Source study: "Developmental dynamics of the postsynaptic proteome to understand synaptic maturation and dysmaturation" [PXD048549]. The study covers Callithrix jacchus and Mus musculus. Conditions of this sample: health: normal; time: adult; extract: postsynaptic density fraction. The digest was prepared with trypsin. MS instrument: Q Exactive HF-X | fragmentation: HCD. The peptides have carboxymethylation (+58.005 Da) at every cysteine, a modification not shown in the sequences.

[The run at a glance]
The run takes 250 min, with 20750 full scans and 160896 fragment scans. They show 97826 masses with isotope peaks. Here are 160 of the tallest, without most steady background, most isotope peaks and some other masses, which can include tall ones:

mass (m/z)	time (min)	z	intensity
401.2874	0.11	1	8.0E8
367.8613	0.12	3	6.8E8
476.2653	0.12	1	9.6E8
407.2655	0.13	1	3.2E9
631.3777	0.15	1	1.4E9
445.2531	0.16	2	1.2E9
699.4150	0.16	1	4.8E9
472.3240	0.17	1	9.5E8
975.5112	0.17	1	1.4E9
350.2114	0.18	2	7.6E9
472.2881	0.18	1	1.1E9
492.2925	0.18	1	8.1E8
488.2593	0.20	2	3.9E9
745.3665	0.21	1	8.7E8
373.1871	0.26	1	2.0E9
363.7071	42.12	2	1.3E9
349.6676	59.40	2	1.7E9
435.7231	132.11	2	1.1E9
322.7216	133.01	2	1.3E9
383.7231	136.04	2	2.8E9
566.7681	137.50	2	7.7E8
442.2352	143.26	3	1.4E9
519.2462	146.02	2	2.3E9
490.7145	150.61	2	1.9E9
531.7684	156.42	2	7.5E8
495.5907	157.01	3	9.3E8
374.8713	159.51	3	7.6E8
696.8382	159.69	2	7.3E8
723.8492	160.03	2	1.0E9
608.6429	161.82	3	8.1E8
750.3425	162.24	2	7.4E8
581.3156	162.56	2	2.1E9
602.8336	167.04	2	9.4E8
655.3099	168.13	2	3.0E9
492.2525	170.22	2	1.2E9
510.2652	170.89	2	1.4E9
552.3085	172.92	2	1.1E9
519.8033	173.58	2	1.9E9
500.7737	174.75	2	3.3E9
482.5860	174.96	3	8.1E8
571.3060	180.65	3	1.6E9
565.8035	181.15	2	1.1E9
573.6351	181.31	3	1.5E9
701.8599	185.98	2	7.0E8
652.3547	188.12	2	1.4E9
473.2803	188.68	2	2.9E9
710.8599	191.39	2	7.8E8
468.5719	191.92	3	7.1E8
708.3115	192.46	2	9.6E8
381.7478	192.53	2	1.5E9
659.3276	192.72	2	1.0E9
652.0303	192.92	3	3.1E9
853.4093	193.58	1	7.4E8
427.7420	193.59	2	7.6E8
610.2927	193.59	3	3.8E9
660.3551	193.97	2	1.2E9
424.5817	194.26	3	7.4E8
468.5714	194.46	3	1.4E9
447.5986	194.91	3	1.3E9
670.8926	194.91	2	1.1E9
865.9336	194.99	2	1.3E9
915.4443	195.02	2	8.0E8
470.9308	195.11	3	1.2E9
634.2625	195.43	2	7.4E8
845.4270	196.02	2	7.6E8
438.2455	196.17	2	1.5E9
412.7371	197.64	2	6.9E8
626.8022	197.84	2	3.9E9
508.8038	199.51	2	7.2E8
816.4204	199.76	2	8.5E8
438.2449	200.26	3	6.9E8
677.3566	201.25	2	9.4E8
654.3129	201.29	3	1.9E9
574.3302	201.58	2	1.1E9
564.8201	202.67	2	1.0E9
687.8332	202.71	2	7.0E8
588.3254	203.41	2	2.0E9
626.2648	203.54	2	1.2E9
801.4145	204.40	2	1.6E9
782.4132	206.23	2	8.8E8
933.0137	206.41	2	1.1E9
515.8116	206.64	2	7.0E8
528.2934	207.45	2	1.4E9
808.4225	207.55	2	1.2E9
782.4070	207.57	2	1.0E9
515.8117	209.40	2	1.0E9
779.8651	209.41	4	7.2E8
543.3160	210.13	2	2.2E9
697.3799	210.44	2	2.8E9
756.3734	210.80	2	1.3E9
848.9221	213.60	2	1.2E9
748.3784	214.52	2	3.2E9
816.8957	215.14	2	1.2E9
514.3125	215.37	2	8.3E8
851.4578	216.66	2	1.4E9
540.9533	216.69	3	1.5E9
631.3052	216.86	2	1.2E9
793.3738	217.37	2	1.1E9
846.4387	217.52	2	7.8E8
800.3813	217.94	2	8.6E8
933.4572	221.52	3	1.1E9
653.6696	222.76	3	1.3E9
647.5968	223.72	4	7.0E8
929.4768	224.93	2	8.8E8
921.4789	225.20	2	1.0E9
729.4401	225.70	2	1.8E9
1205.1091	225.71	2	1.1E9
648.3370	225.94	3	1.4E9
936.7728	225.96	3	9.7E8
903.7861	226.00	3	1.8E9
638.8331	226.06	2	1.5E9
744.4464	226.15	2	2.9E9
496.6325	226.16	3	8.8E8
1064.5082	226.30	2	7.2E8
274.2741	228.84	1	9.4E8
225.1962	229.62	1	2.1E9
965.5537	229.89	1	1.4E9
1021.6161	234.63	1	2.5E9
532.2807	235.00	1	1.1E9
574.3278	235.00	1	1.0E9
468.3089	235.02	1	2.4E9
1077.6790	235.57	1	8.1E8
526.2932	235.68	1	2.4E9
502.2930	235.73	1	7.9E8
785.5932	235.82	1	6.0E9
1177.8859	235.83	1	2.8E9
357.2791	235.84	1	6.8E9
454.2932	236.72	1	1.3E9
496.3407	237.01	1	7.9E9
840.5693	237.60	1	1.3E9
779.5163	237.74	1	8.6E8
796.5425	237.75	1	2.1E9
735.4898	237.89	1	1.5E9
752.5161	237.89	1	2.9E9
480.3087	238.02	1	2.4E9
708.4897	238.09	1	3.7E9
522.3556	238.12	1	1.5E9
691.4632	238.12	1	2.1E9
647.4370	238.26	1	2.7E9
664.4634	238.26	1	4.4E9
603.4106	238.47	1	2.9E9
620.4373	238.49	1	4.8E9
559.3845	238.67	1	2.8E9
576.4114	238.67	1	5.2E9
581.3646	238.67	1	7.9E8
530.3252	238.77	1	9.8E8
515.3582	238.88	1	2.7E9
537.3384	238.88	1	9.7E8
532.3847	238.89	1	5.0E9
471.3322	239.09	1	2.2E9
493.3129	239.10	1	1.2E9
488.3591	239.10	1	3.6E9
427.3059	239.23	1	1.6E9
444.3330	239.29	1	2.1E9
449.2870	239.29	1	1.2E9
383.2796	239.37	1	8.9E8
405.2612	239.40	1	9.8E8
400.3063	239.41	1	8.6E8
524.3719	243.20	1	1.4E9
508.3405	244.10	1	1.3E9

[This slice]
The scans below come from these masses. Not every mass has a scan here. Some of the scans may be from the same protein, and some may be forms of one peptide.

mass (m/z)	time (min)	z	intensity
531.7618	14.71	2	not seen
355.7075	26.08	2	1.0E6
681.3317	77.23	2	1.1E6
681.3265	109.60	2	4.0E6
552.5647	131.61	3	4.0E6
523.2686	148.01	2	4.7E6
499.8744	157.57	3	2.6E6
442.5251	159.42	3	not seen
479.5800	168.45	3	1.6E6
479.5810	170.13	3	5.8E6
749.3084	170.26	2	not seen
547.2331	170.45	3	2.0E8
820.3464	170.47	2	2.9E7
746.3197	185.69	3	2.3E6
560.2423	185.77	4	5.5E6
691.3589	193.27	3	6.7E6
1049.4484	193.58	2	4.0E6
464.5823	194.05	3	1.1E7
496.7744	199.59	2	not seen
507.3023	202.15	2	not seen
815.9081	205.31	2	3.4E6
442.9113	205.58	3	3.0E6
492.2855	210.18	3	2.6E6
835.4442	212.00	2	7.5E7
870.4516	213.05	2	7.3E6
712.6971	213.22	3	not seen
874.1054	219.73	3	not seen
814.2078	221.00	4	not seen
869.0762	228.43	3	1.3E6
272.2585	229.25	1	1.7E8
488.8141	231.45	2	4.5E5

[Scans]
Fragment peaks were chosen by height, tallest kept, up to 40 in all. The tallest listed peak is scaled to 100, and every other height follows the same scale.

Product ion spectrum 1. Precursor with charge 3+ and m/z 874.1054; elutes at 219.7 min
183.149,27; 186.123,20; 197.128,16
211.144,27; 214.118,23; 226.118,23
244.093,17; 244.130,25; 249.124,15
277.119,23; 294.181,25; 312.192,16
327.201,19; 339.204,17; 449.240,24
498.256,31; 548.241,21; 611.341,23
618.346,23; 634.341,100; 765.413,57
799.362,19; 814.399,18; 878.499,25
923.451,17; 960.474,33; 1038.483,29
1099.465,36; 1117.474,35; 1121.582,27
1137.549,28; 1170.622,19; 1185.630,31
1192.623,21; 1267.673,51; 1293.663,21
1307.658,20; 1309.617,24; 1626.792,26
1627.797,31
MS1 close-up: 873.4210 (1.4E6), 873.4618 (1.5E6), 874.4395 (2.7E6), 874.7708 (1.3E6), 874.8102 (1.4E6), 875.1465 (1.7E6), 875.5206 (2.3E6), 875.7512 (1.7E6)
Ranked matches:
* ELDVYHSDGTPLTADQIFTQLEK (high, 90%)
Protein: Carnitine O-acetyltransferase (CRAT, B0KWF0)
Explained peaks: 294.181 [internal TPL-H2O] | 312.192 [internal TPL] | 498.256 [internal PLTAD] | 618.346 [y5] | 765.413 [y6] | 878.499 [y7] | 923.451 [y17-H2O^2+] | 1099.465 [b10-H2O] | 1117.474 [b10] | 1121.582 [y9] | 1192.623 [y10] | 1293.663 [y11] | 1309.617 [b12-H2O]

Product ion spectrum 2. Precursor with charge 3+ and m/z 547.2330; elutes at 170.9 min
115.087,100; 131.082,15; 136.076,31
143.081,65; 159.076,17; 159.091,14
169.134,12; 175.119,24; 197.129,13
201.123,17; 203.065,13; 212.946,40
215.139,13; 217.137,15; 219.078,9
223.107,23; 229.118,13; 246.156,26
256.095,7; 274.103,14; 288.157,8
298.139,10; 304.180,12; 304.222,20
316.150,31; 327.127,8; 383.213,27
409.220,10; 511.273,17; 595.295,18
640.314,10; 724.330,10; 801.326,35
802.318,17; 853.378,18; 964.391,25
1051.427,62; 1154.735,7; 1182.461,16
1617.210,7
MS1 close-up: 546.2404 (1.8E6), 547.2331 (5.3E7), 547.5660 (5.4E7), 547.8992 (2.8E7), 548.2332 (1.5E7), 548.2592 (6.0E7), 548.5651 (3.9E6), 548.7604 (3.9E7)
Ranked matches:
* AASDLMSYCEQHAR (very high, 99%)
Protein: Guanine nucleotide-binding protein subunit gamma (GNG7, F6Z244)
Explained peaks: 115.087 [a2] | 131.082 [internal AS-CO] | 136.076 [immonium Y] | 143.081 [b2] | 159.076 [internal AS] | 175.119 [y1] | 201.123 [internal DL-CO] | 203.065 [internal SD] | 219.078 [internal MS] | 229.118 [internal DL] | 246.156 [y2] | 274.103 [internal ASD] | 298.139 [internal SDL-H2O] | 316.150 [internal SDL] | 327.127 [b4-H2O] | 383.213 [y3] | 511.273 [y4] | 640.314 [y5] | 801.326 [y6] | 964.391 [y7] | 1051.427 [y8] | 1182.461 [y9]

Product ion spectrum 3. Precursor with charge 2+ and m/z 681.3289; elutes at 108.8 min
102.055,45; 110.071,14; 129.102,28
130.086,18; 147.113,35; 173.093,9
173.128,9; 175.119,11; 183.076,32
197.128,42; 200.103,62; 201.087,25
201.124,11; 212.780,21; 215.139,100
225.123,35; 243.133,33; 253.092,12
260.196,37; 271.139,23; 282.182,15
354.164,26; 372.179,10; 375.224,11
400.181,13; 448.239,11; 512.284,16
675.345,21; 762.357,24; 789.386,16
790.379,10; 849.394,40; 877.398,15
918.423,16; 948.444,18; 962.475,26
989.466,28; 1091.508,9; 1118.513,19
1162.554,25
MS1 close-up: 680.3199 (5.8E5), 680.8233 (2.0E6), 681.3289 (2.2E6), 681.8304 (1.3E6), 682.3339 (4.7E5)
Ranked matches:
* AQAELSGAADEATK (very high, 99%)
Protein: ATP synthase F(1) complex subunit delta, mitochondrial (ATP5D, U3ASV7)
Explained peaks: 102.055 [immonium E] | 129.102 [y1-H2O] | 130.086 [y1-NH3] | 147.113 [y1] | 183.076 [b2-NH3] | 200.103 [b2] | 271.139 [b3] | 400.181 [b4] | 448.239 [y4] | 762.357 [y8] | 849.394 [y9] | 962.475 [y10] | 1091.508 [y11] | 1162.554 [y12]

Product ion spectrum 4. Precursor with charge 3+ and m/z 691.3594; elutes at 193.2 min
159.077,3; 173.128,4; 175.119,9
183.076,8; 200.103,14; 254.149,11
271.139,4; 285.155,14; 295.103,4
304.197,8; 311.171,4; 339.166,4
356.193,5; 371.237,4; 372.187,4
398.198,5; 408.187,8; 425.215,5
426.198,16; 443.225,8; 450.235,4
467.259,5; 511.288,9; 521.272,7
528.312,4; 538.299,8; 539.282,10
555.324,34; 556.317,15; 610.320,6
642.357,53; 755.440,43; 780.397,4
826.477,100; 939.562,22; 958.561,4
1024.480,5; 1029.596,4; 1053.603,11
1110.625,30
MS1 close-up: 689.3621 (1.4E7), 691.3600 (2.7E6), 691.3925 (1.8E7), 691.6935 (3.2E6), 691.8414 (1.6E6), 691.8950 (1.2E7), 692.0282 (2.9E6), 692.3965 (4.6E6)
Ranked matches:
* AQAELSGAADEATKAEIQIR (high, 90%)
Protein: ATP synthase F(1) complex subunit delta, mitochondrial (ATP5D, U3ASV7)
Explained peaks: 175.119 [y1] | 183.076 [b2-NH3] | 200.103 [b2] | 271.139 [b3] | 780.397 [y15^2+] | 958.561 [y8] | 1029.596 [y9]
Probable co-eluting peptide: ASIGNIALSPSPVR/2 at m/z 691.39, with 159.077 [b2] | 371.237 [y3] | 443.225 [b5] | 555.324 [y5] | 642.357 [y6] | 755.440 [y7] | 826.477 [y8] | 939.562 [y9] | 1053.603 [y10] | 1110.625 [y11]

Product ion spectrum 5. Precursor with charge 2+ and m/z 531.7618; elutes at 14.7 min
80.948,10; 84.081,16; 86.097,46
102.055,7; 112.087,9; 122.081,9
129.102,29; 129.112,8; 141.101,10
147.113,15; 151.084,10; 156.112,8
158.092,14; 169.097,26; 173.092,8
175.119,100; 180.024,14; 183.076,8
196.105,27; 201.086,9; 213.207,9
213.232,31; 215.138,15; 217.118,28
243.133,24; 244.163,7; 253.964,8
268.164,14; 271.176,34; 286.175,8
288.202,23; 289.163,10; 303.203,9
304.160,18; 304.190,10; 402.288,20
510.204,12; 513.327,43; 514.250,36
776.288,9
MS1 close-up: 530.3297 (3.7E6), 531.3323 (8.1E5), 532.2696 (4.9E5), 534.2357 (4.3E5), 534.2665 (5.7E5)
Ranked matches: unassigned

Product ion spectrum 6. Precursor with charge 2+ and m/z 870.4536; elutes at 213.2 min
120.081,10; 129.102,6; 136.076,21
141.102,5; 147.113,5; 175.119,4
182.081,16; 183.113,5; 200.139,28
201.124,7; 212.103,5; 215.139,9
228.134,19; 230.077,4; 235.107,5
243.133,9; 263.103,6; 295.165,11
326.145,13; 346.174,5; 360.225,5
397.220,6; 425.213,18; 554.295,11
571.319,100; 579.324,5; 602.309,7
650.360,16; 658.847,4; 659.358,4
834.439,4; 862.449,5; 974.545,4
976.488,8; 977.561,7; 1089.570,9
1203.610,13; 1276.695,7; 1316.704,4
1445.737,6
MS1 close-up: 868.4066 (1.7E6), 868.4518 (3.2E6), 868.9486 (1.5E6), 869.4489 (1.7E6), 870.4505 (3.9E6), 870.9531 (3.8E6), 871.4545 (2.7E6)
Ranked matches:
* NIITHAPNLDNIELY (very high, 99%)
Protein: Protein NDRG2 (NDRG2, F7IH23)
Explained peaks: 136.076 [immonium Y] | 182.081 [y1] | 200.139 [a2] | 228.134 [b2] | 295.165 [y2] | 579.324 [b5] | 602.309 [b11^2+] | 650.360 [b6] | 658.847 [b12^2+] | 974.545 [b9] | 1089.570 [b10] | 1203.610 [b11] | 1316.704 [b12] | 1445.737 [b13]

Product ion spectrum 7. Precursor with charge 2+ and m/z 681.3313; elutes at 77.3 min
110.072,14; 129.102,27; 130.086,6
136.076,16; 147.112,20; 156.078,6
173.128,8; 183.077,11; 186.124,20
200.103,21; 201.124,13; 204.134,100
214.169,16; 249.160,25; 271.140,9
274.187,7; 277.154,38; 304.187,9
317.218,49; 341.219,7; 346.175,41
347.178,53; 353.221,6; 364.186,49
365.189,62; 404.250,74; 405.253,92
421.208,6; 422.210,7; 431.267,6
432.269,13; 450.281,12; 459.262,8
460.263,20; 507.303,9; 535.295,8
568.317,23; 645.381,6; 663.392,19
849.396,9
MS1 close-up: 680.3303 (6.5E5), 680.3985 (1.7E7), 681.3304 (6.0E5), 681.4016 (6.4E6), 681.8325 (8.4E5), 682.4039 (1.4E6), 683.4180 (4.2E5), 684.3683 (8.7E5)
Same precursor as scan 3, but 31 min earlier. Recurring here: scan 3's b2, b3, y1 and y9.
Ranked matches:
* AQAELSGAADEATK (high, 90%)
Protein: ATP synthase F(1) complex subunit delta, mitochondrial (ATP5D, U3ASV7)
Explained peaks: 129.102 [y1-H2O] | 130.086 [y1-NH3] | 147.112 [y1] | 183.077 [b2-NH3] | 200.103 [b2] | 271.140 [b3] | 849.396 [y9]

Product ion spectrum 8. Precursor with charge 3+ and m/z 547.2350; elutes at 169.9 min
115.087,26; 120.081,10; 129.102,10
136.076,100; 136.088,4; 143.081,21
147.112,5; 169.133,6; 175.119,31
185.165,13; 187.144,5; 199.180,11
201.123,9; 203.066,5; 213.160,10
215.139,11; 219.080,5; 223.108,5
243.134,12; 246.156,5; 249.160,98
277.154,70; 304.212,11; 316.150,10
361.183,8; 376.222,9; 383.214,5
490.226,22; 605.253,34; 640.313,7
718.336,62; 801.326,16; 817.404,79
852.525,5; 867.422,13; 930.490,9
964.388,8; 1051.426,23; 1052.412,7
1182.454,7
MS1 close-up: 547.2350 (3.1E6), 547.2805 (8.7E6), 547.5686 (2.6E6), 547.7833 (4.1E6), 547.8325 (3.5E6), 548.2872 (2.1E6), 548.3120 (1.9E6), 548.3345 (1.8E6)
Same precursor as scan 2. The peaks in common include that scan's y1, y2, y3, y5, y6, y7, y8 and y9.
Ranked matches:
* AASDLMSYCEQHAR (very high, 99%)
Protein: Guanine nucleotide-binding protein subunit gamma (GNG7, F6Z244)
Explained peaks: 115.087 [a2] | 136.076 [immonium Y] | 143.081 [b2] | 175.119 [y1] | 246.156 [y2] | 316.150 [internal SDL] | 383.214 [y3] | 640.313 [y5] | 801.326 [y6] | 964.388 [y7] | 1051.426 [y8] | 1182.454 [y9]

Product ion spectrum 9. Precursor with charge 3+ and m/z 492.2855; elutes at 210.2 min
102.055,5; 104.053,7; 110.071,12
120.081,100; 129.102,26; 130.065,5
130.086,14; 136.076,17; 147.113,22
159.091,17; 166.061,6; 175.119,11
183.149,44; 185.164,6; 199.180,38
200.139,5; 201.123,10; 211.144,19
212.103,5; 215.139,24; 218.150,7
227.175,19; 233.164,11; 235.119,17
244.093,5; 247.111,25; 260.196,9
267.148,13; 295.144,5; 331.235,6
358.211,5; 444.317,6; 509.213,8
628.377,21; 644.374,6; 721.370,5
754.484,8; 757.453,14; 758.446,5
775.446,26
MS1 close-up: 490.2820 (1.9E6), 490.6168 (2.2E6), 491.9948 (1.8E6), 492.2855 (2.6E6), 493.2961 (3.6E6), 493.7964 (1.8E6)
Ranked matches:
* CLPHIVPNVLLAK (very high, 99%)
Protein: RAB11-binding protein RELCH (Relch, Q148V7, Mus musculus)
Explained peaks: 110.071 [immonium H] | 129.102 [y1-H2O] | 130.086 [y1-NH3] | 147.113 [y1] | 200.139 [y2-H2O] | 201.123 [y2-NH3] | 218.150 [y2] | 247.111 [a2] | 331.235 [y3] | 444.317 [y4] | 509.213 [b4] | 721.370 [b6] | 754.484 [y7]

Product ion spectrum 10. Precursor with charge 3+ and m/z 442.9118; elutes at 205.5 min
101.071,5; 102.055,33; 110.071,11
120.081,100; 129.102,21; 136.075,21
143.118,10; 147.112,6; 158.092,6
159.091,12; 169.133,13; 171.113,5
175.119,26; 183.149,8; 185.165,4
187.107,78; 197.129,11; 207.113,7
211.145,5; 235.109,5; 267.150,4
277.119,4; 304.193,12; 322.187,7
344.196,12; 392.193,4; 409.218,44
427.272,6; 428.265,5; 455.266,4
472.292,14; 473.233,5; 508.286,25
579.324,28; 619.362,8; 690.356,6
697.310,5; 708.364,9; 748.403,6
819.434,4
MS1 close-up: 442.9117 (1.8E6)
Ranked matches:
* KFPVFEAVSFR (very high, 99%)
Protein: Cystatin-B (CSTB, U3EJC0)
Explained peaks: 102.055 [immonium E] | 120.081 [immonium F] | 143.118 [internal AV-CO] | 158.092 [y1-NH3] | 169.133 [internal PV-CO] | 171.113 [internal AV] | 175.119 [y1] | 187.107 [internal VS] | 197.129 [internal PV] | 207.113 [internal SF-CO] | 235.109 [internal SF] | 277.119 [internal FE] | 322.187 [y2] | 344.196 [internal FPV] | 392.193 [y3-NH3] | 409.218 [y3] | 455.266 [b4-NH3] | 472.292 [b4] | 508.286 [y4] | 579.324 [y5] | 619.362 [b5] | 690.356 [y6-H2O] | 708.364 [y6] | 748.403 [b6] | 819.434 [b7]

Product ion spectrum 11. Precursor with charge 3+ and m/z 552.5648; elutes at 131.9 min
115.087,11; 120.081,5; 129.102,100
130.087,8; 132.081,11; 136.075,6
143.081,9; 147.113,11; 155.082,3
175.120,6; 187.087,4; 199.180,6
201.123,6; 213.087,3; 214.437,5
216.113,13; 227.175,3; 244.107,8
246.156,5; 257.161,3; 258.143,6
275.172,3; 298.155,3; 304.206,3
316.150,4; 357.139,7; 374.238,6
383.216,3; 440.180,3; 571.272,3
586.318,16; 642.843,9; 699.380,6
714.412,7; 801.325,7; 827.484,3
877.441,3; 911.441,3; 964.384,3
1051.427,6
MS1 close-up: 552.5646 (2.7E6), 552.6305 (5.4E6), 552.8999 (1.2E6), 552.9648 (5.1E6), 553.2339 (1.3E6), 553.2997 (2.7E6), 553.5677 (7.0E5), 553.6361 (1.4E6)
Compared with scan 8, this peptide measures about 15.99 Da heavier. Shared peaks include scan 8's b2, y1, y2, y3, y6, y7 and y8.
Ranked matches:
* AASDLM[Oxidation]SYCEQHAR (very high, 99%)
Protein: Guanine nucleotide-binding protein subunit gamma (GNG7, F6Z244)
Explained peaks: 115.087 [a2] | 136.075 [immonium Y] | 143.081 [b2] | 175.120 [y1] | 246.156 [y2] | 383.216 [y3] | 801.325 [y6] | 964.384 [y7] | 1051.427 [y8]

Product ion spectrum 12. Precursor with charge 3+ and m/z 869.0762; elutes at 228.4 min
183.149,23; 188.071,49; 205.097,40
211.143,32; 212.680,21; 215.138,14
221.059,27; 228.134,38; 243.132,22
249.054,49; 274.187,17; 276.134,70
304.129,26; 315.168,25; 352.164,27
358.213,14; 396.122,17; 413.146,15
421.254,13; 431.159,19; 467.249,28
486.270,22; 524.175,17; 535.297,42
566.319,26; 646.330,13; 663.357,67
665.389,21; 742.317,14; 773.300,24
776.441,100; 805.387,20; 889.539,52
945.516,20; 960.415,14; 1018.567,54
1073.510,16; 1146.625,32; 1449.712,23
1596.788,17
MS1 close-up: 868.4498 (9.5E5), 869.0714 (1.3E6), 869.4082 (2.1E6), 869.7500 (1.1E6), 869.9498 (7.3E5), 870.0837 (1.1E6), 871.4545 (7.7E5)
Ranked matches:
* SCFQPLFQFGDMQEIIQNFVR (very high, 99%)
Protein: Protein NDRG2 (NDRG2, F7IH23)
Explained peaks: 183.149 [internal PL-CO] | 205.097 [internal FG] | 211.143 [internal PL] | 215.138 [internal EI-CO] | 221.059 [a2] | 243.132 [internal EI] | 249.054 [b2] | 274.187 [y2] | 276.134 [internal FQ] | 358.213 [internal PLF] | 396.122 [b3] | 421.254 [y3] | 486.270 [internal FQPL] | 524.175 [b4] | 535.297 [y4] | 646.330 [y5-NH3] | 663.357 [y5] | 776.441 [y6] | 1018.567 [y8] | 1146.625 [y9] | 1449.712 [y12] | 1596.788 [y13]

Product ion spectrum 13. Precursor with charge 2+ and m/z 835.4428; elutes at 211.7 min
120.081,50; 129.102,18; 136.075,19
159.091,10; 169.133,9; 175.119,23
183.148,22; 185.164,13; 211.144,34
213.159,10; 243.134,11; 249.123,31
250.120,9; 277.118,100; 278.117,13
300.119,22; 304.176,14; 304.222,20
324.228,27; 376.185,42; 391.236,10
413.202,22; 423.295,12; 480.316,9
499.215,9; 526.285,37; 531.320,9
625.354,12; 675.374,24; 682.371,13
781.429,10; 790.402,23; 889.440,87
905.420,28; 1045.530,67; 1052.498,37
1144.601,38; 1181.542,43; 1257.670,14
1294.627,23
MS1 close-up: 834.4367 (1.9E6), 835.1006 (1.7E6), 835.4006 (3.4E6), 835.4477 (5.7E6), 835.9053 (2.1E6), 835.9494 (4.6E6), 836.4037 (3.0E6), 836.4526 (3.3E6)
Ranked matches:
* SDPLLVGVPASENPFK (high, 90%)
Protein: Guanine nucleotide-binding protein subunit gamma (GNG7, F6Z244)
Explained peaks: 120.081 [immonium F] | 129.102 [y1-H2O] | 300.119 [b3] | 324.228 [internal PLL] | 391.236 [y3] | 413.202 [b4] | 423.295 [internal PLLV] | 480.316 [internal PLLVG] | 499.215 [internal PASEN] | 526.285 [b5] | 625.354 [b6] | 682.371 [b7] | 889.440 [y8] | 1045.530 [y10] | 1144.601 [y11] | 1257.670 [y12]
Probable co-eluting peptide: FEVIEFDDGSGSVLR/2 at m/z 835.41, with 175.119 [y1] | 277.118 [b2] | 376.185 [b3] | 531.320 [y5] | 675.374 [y7] | 790.402 [y8] | 1052.498 [y10] | 1181.542 [y11] | 1294.627 [y12]

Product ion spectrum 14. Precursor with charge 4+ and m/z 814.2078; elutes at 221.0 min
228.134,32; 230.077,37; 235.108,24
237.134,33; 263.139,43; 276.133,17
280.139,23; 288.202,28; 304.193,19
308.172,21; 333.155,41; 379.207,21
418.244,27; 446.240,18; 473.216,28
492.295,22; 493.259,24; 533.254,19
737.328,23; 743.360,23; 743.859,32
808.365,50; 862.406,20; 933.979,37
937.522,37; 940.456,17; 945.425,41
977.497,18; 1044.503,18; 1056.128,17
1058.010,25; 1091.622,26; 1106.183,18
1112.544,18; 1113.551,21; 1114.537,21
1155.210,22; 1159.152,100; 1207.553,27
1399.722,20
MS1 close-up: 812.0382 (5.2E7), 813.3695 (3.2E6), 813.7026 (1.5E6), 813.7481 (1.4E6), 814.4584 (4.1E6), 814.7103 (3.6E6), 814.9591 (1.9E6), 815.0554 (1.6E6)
Ranked matches:
* GAFGILAAHVPTLQVLRPGLVVVHAEDGTTSK (high, 90%)
Protein: ATP synthase F(1) complex subunit delta, mitochondrial (ATP5D, U3ASV7)
Explained peaks: 276.133 [b3] | 280.139 [internal AAH] | 308.172 [internal AHV] | 333.155 [b4] | 379.207 [internal AAHV] | 418.244 [a5] | 446.240 [b5] | 473.216 [y9^2+] | 493.259 [y5] | 737.328 [y7] | 808.365 [y8] | 937.522 [b10] | 945.425 [y9] | 1044.503 [y10] | 1056.128 [b21^2+] | 1155.210 [b23^2+] | 1159.152 [y22^2+]

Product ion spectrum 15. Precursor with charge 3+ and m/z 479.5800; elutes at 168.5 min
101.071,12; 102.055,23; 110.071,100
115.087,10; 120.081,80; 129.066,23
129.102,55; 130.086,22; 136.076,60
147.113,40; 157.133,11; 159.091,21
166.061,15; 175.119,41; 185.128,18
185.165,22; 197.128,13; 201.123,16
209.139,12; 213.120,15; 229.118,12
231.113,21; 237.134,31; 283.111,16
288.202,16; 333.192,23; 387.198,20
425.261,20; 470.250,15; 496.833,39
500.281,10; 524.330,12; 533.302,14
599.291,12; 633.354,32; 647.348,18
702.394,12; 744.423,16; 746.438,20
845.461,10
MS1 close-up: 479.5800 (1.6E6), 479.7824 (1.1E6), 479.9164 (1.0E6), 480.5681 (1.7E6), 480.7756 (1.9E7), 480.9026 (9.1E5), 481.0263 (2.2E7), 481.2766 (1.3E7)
Ranked matches:
* VHVGDEEFVHLR (high, 90%)
Protein: Cystatin-B (CSTB, U3EJC0)
Explained peaks: 102.055 [immonium E] | 110.071 [immonium H] | 120.081 [immonium F] | 175.119 [y1] | 209.139 [a2] | 237.134 [b2] | 288.202 [y2] | 425.261 [y3] | 524.330 [y4]

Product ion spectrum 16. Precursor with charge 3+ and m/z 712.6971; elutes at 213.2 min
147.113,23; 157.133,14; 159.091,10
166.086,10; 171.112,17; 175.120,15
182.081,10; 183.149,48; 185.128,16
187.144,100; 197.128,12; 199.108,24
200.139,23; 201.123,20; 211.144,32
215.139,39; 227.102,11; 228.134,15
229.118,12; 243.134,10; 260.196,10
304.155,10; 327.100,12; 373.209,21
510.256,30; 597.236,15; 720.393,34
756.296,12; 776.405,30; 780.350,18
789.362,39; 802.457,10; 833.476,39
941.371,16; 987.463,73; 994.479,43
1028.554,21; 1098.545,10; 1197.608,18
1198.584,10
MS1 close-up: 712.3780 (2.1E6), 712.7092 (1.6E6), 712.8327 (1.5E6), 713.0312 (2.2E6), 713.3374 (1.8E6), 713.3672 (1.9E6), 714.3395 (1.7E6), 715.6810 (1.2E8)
Ranked matches:
* KYLDSIGNGRQEEKPCIK (very low, 30%)
Explained peaks: 147.113 [y1] | 260.196 [y2] | 304.155 [b5^2+] | 720.393 [b6]

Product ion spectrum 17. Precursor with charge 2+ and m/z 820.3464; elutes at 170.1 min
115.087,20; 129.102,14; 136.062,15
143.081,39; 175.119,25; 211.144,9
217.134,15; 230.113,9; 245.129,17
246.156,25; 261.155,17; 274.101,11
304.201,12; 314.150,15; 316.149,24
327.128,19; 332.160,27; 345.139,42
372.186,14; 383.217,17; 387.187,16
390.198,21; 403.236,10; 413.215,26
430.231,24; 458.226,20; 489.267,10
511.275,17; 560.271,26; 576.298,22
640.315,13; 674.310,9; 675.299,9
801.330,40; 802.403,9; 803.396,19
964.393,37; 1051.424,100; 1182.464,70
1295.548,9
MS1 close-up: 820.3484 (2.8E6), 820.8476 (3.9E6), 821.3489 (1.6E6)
The same neutral mass as scan 2, at another charge. Recurring here: scan 2's y2, y3, y4, y5, y6, y7, y8 and y9.
Ranked matches:
* AASDLMSYCEQHAR (very high, 99%)
Protein: Guanine nucleotide-binding protein subunit gamma (GNG7, F6Z244)
Explained peaks: 115.087 [a2] | 143.081 [b2] | 175.119 [y1] | 217.134 [internal LM-CO] | 230.113 [b3] | 245.129 [internal LM] | 246.156 [y2] | 274.101 [internal ASD] | 316.149 [internal SDL] | 327.128 [b4-H2O] | 345.139 [b4] | 383.217 [y3] | 387.187 [internal ASDL] | 430.231 [a5] | 458.226 [b5] | 511.275 [y4] | 640.315 [y5] | 801.330 [y6] | 964.393 [y7] | 1051.424 [y8] | 1182.464 [y9] | 1295.548 [y10]

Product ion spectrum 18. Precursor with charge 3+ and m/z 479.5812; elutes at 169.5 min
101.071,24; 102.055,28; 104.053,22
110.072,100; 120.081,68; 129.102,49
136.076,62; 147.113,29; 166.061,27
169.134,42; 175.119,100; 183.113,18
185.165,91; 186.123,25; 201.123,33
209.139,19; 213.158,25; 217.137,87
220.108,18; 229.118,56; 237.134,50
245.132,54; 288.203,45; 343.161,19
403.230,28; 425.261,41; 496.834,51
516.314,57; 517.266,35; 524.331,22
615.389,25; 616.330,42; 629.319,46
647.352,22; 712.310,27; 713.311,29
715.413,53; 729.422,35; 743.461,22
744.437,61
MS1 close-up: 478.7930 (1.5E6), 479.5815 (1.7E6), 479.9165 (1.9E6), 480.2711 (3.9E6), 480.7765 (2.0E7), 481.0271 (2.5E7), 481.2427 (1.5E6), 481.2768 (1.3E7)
The same precursor as scan 15. Recurring here: that scan's b2, y1, y2, y3 and y4.
Ranked matches:
* VHVGDEEFVHLR (high, 90%)
Protein: Cystatin-B (CSTB, U3EJC0)
Explained peaks: 102.055 [immonium E] | 110.072 [immonium H] | 120.081 [immonium F] | 175.119 [y1] | 209.139 [a2] | 237.134 [b2] | 288.203 [y2] | 425.261 [y3] | 524.331 [y4]
Probable co-eluting peptide: LDNVLLDR/2 at m/z 479.27, with 229.118 [b2] | 343.161 [b3] | 403.230 [y3] | 516.314 [y4] | 729.422 [y6]

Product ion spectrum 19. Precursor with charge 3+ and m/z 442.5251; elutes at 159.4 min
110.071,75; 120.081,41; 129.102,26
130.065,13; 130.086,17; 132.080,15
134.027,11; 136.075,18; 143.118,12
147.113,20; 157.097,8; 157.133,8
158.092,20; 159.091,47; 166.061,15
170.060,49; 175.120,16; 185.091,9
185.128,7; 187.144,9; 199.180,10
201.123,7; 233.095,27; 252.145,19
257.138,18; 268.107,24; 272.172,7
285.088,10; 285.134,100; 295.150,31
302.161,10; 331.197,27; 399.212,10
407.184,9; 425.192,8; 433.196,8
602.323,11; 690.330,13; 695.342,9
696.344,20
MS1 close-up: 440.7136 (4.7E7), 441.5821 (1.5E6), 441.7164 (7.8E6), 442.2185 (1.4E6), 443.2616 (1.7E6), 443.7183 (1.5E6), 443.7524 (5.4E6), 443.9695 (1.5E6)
Ranked matches:
* CVCTLSGFHSR (high, 90%)
Protein: Probable cytosolic iron-sulfur protein assembly protein CIAO1 (CIAO1, F6WFZ4)
Explained peaks: 110.071 [immonium H] | 120.081 [immonium F] | 134.027 [a1] | 158.092 [y1-NH3] | 175.120 [y1] | 233.095 [a2] | 302.161 [y8^3+] | 399.212 [y3] | 690.330 [y6]

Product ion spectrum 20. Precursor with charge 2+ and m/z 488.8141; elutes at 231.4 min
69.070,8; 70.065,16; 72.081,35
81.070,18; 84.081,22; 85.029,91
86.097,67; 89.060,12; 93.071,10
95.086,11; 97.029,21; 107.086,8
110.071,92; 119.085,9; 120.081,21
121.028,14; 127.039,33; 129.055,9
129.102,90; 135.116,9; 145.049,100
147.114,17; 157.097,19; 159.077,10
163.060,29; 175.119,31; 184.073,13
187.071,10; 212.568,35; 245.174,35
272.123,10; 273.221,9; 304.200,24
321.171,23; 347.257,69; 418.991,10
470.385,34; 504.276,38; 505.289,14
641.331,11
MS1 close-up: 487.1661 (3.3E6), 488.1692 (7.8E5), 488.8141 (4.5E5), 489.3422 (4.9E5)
Ranked matches: not identified

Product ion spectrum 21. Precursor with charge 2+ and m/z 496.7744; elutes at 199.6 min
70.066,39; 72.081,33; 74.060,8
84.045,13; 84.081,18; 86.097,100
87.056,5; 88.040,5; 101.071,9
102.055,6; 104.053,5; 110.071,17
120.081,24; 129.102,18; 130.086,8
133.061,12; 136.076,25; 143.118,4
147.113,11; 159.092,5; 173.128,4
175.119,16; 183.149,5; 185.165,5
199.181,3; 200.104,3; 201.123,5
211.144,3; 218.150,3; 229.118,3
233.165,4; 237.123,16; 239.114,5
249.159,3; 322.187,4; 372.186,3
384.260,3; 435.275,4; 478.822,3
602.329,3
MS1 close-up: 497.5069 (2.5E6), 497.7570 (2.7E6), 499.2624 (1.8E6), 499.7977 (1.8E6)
Ranked matches:
* TVEDIFLR (low, 40%)
Protein: 28S ribosomal protein S24, mitochondrial (MRPS24, U3CV92), if the peptide is right
Explained peaks: 72.081 [immonium V] | 74.060 [a1] | 84.045 [immonium E-H2O] | 86.097 [immonium L/I] | 88.040 [immonium D] | 102.055 [immonium E] | 120.081 [immonium F] | 173.128 [a2] | 175.119 [y1] | 201.123 [b2] | 229.118 [internal VE] | 435.275 [y3]

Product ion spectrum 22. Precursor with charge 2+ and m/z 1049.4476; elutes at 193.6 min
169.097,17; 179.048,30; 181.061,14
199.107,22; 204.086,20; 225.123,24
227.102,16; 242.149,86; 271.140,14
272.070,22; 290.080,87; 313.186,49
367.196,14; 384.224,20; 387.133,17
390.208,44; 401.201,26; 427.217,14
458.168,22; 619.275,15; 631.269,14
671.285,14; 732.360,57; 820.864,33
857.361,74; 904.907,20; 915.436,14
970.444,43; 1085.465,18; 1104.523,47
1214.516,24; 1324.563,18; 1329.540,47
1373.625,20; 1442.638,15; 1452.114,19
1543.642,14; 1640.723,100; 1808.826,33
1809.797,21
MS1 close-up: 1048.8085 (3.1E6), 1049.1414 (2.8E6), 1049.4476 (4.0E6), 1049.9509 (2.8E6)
Ranked matches:
* CQPAPTIDEDLPEERPDD (very high, 99%)
Protein: Adenosine receptor A1 (ADORA1, U3EV00)
Explained peaks: 169.097 [internal PA] | 199.107 [internal PT] | 227.102 [internal PE] | 272.070 [b2-H2O] | 290.080 [b2] | 367.196 [internal PAPT] | 387.133 [b3] | 427.217 [internal PTID] | 458.168 [b4] | 631.269 [y5] | 671.285 [internal PTIDED] | 820.864 [y14^2+] | 857.361 [y7] | 904.907 [y16^2+] | 970.444 [y8] | 1085.465 [y9] | 1214.516 [y10] | 1329.540 [y11] | 1442.638 [y12] | 1640.723 [y14] | 1808.826 [y16]

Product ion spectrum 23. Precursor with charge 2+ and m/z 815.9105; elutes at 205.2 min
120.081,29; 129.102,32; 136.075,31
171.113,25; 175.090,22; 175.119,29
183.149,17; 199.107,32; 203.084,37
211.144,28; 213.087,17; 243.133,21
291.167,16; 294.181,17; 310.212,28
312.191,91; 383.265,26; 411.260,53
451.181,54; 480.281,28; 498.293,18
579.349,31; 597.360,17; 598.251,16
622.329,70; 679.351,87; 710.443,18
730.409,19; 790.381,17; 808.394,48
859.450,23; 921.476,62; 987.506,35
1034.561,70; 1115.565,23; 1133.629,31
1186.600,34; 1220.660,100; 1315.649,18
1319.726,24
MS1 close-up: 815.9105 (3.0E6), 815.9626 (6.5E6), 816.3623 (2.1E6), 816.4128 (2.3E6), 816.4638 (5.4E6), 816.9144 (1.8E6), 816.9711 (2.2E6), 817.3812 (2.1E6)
Ranked matches:
* AMLEAQQEALEELR (very high, 99%)
Protein: Large ribosomal subunit protein mL40 (MRPL40, F7IBG7)
Explained peaks: 175.090 [a2] | 175.119 [y1] | 203.084 [b2] | 730.409 [y6] | 859.450 [y7] | 987.506 [y8] | 1115.565 [y9] | 1186.600 [y10] | 1315.649 [y11]

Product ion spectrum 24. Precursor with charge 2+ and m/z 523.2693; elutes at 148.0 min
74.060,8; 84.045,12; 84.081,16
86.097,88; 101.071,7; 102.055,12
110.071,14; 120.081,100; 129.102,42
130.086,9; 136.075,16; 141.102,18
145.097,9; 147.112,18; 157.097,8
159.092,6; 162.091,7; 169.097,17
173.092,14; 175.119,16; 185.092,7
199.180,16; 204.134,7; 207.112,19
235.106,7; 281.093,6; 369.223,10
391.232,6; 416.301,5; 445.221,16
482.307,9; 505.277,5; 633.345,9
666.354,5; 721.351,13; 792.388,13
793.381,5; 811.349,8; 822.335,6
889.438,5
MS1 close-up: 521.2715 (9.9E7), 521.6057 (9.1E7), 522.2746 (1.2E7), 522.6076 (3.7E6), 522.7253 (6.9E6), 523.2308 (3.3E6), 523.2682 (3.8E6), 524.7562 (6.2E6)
Ranked matches:
* GVPASENPFK (very high, 99%)
Protein: Guanine nucleotide-binding protein subunit gamma (GNG7, F6Z244)
Explained peaks: 84.045 [immonium E-H2O] | 84.081 [immonium K-NH3] | 102.055 [immonium E] | 120.081 [immonium F] | 129.102 [a2] | 130.086 [y1-NH3] | 147.112 [y1] | 157.097 [b2] | 391.232 [y3] | 445.221 [y8^2+] | 505.277 [y4] | 721.351 [y6] | 792.388 [y7] | 889.438 [y8]

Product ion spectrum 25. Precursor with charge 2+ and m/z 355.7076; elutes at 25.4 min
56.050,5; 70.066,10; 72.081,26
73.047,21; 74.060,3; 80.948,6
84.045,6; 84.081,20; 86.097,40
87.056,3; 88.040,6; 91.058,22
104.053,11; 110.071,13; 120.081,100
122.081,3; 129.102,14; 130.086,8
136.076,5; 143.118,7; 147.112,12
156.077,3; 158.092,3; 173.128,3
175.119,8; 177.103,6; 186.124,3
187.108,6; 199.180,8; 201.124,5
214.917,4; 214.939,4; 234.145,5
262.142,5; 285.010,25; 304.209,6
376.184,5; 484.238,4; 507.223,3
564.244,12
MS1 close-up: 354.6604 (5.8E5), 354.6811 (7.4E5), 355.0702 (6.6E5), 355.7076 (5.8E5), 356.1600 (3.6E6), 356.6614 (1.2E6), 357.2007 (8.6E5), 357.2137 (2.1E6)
Ranked matches: no reliable match

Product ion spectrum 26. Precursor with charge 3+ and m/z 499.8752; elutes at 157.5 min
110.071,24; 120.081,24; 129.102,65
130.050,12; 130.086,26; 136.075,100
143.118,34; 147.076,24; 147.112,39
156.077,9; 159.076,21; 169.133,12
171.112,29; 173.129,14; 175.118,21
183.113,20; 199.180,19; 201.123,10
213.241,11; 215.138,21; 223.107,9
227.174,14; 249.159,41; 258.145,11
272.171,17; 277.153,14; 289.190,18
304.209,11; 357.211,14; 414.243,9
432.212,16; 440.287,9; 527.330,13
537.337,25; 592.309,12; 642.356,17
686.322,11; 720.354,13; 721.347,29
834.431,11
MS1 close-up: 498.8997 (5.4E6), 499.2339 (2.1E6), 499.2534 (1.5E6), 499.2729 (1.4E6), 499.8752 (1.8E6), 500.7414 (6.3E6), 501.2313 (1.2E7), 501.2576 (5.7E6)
Ranked matches: none found

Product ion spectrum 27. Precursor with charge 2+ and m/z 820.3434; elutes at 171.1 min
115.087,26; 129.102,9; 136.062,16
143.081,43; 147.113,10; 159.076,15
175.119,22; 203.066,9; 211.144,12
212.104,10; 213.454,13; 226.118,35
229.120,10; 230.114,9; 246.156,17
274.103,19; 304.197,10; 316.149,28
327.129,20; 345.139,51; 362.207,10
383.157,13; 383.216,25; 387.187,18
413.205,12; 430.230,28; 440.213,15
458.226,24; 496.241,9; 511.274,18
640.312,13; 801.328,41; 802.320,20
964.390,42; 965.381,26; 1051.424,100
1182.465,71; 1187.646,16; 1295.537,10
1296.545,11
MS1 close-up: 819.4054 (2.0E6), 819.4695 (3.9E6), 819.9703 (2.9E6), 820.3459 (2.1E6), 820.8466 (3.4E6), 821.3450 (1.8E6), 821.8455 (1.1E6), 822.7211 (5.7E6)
The same neutral mass as scan 2, at another charge and at about the same time. The peaks in common include that scan's y2, y3, y4, y5, y6, y7, y8 and y9.
Ranked matches:
* AASDLMSYCEQHAR (very high, 99%)
Protein: Guanine nucleotide-binding protein subunit gamma (GNG7, F6Z244)
Explained peaks: 115.087 [a2] | 143.081 [b2] | 159.076 [internal AS] | 175.119 [y1] | 203.066 [internal SD] | 212.104 [b3-H2O] | 229.120 [internal DL] | 230.114 [b3] | 246.156 [y2] | 274.103 [internal ASD] | 316.149 [internal SDL] | 327.129 [b4-H2O] | 345.139 [b4] | 383.216 [y3] | 387.187 [internal ASDL] | 430.230 [a5] | 440.213 [b5-H2O] | 458.226 [b5] | 511.274 [y4] | 640.312 [y5] | 801.328 [y6] | 964.390 [y7] | 1051.424 [y8] | 1182.465 [y9] | 1295.537 [y10] | 1296.545 [y10 13C]

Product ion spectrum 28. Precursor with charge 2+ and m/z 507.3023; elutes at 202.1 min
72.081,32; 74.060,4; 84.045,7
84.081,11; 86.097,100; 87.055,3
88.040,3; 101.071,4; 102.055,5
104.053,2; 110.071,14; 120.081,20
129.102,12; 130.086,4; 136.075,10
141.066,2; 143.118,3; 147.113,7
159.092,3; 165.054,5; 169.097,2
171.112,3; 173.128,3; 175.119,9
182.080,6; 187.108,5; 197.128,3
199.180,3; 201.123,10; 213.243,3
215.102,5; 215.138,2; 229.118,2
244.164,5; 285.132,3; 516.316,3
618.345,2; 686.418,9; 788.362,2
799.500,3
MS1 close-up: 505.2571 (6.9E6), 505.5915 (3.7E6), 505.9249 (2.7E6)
Ranked matches:
* VDIGLELVR (very high, 98%)
Protein: Tudor and KH domain-containing protein (TDRKH, B0KWD5)
Explained peaks: 72.081 [immonium V] | 84.045 [immonium E-H2O] | 86.097 [immonium L/I] | 88.040 [immonium D] | 102.055 [immonium E] | 143.118 [internal IG-CO] | 171.112 [internal IG] | 175.119 [y1] | 187.108 [a2] | 201.123 [internal DI-CO] | 215.102 [b2] | 229.118 [internal DI] | 516.316 [y4] | 686.418 [y6] | 799.500 [y7]

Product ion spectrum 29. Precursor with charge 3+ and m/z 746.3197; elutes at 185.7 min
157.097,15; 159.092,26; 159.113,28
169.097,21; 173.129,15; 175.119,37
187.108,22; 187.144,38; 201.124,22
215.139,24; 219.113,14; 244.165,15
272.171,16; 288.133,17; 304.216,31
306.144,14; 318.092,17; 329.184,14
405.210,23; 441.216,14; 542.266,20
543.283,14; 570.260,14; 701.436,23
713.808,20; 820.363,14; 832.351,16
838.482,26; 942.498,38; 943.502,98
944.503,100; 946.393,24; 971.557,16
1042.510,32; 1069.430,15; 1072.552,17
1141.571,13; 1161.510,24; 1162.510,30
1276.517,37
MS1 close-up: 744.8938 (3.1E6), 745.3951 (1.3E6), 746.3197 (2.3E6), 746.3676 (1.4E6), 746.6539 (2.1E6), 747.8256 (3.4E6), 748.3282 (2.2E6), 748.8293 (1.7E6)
Ranked matches:
* VSDDMYCSHVAGQMLHGGGSK (high, 90%)
Protein: Carnitine O-acetyltransferase (CRAT, B0KWF0)
Explained peaks: 159.113 [a2] | 169.097 [b2-H2O] | 187.108 [b2] | 405.210 [y5] | 542.266 [y6] | 1042.510 [y11] | 1069.430 [y20^2+] | 1141.571 [y12]

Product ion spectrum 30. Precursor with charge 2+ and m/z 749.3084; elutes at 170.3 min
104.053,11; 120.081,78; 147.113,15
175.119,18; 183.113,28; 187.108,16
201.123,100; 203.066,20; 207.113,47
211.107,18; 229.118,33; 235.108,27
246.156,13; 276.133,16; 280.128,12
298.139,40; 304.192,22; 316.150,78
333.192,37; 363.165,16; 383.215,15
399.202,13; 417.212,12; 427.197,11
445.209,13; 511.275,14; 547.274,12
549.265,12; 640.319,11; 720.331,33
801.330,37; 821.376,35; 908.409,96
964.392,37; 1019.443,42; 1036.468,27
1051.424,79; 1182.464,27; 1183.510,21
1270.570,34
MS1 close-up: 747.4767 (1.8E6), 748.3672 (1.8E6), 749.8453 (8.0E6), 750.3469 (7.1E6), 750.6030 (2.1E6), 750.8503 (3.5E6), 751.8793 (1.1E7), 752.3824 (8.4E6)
Against scan 27, the neutral mass is about 142.07 Da lighter. Recurring here: scan 27's y2, y3, y4, y5, y6, y7, y8 and y9. Shifted by that mass: scan 27's b4 to 203.066 (b2 here), b5 to 316.150 (b3 here).
Ranked matches:
* SDLMSYCEQHAR (very high, 99%)
Protein: Guanine nucleotide-binding protein subunit gamma (GNG7, F6Z244)
Explained peaks: 104.053 [immonium M] | 175.119 [y1] | 203.066 [b2] | 246.156 [y2] | 298.139 [b3-H2O] | 316.150 [b3] | 383.215 [y3] | 511.275 [y4] | 640.319 [y5] | 801.330 [y6] | 964.392 [y7] | 1051.424 [y8] | 1182.464 [y9]

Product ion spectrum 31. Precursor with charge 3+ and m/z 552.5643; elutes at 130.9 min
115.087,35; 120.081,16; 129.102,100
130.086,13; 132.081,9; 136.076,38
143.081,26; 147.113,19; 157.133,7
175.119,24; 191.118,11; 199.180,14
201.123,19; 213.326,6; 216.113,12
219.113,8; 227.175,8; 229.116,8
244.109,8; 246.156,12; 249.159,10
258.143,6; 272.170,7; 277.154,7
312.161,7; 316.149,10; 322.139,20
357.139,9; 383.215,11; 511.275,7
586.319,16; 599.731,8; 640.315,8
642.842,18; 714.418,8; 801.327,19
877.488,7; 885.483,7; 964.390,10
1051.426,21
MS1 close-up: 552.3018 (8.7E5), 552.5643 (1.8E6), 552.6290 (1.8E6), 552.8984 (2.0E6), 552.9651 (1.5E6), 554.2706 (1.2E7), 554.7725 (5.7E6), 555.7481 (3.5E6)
The same precursor as scan 11. Shared peaks include that scan's b2, y1, y2, y3, y6, y7 and y8.
Ranked matches:
* AASDLM[Oxidation]SYCEQHAR (very high, 99%)
Protein: Guanine nucleotide-binding protein subunit gamma (GNG7, F6Z244)
Explained peaks: 115.087 [a2] | 136.076 [immonium Y] | 143.081 [b2] | 175.119 [y1] | 246.156 [y2] | 316.149 [internal SDL] | 383.215 [y3] | 511.275 [y4] | 599.731 [y9^2+] | 640.315 [y5] | 801.327 [y6] | 964.390 [y7] | 1051.426 [y8]

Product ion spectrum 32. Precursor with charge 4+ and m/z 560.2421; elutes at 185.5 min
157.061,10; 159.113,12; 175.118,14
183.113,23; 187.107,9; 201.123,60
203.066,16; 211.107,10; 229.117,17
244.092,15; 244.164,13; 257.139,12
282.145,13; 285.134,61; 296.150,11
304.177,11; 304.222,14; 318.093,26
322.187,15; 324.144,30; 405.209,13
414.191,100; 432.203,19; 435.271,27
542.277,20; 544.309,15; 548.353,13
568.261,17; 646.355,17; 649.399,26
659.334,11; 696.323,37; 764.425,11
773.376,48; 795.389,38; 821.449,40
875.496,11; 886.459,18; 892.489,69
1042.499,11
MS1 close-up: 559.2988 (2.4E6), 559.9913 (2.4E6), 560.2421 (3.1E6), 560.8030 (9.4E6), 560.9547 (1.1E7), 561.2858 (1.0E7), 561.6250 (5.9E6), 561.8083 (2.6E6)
Ranked matches:
* VSDDMYCSHVAGQMLHGGGSK with an M+1 precursor (low, 60%)
Protein: Carnitine O-acetyltransferase (CRAT, B0KWF0), if the peptide is right
Explained peaks: 159.113 [a2] | 187.107 [b2] | 405.209 [y5] | 542.277 [y6] | 1042.499 [y11]

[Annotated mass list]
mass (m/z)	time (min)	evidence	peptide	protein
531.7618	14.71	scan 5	unknown	-
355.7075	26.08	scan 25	unknown	-
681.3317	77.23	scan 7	AQAELSGAADEATK	ATP5D
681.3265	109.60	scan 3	AQAELSGAADEATK	ATP5D
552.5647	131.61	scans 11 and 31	AASDLM[Oxidation]SYCEQHAR	GNG7
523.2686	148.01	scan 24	GVPASENPFK	GNG7
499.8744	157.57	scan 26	unknown	-
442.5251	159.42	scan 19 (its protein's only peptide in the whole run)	CVCTLSGFHSR	CIAO1 (rests on one peptide)
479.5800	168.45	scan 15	VHVGDEEFVHLR	CSTB
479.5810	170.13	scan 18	VHVGDEEFVHLR	CSTB
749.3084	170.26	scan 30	SDLMSYCEQHAR	GNG7
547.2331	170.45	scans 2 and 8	AASDLMSYCEQHAR	GNG7
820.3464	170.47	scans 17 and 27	AASDLMSYCEQHAR	GNG7
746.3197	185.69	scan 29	VSDDMYCSHVAGQMLHGGGSK	CRAT
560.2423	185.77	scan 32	VSDDMYCSHVAGQMLHGGGSK with an M+1 precursor (uncertain)	CRAT, if the peptide is right
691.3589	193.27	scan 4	AQAELSGAADEATKAEIQIR	ATP5D
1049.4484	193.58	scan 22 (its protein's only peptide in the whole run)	CQPAPTIDEDLPEERPDD	ADORA1 (rests on one peptide)
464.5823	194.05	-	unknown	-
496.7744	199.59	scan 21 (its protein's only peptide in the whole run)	TVEDIFLR (only a guess)	MRPS24, if the peptide is right (rests on one peptide)
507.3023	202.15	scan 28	VDIGLELVR	TDRKH
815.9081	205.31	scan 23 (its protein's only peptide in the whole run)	AMLEAQQEALEELR	MRPL40 (rests on one peptide)
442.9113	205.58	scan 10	KFPVFEAVSFR	CSTB
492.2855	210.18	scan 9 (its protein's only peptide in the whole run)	CLPHIVPNVLLAK	Relch (rests on one peptide)
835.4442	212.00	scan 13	SDPLLVGVPASENPFK	GNG7
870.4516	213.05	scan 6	NIITHAPNLDNIELY	NDRG2
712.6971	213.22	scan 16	KYLDSIGNGRQEEKPCIK (only a guess)	-
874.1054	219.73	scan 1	ELDVYHSDGTPLTADQIFTQLEK	CRAT
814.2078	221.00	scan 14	GAFGILAAHVPTLQVLRPGLVVVHAEDGTTSK	ATP5D
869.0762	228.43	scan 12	SCFQPLFQFGDMQEIIQNFVR	NDRG2
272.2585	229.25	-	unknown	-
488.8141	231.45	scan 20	unknown	-

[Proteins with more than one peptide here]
- Scans 1 and 29: 2 peptides of Carnitine O-acetyltransferase (CRAT, B0KWF0). These scans cover residues 214-236 and 296-316 of its 627 residues. Scan 32 may belong here too.
- Scans 2, 8, 11, 13, 17, 24, 27, 30 and 31: 4 peptides of Guanine nucleotide-binding protein subunit gamma (GNG7, F6Z244). These scans cover residues 31-60 of its 68 residues.
- Scans 3, 4, 7 and 14: 3 peptides of ATP synthase F(1) complex subunit delta, mitochondrial (ATP5D, U3ASV7). These scans cover residues 65-96 and 137-156 of its 168 residues.
- Scans 6 and 12: 2 peptides of Protein NDRG2 (NDRG2, F7IH23). These scans cover residues 77-97 and 219-233 of its 376 residues.
- Scans 10, 15 and 18: 2 peptides of Cystatin-B (CSTB, U3EJC0). These scans cover residues 34-44 and 57-68 of its 98 residues.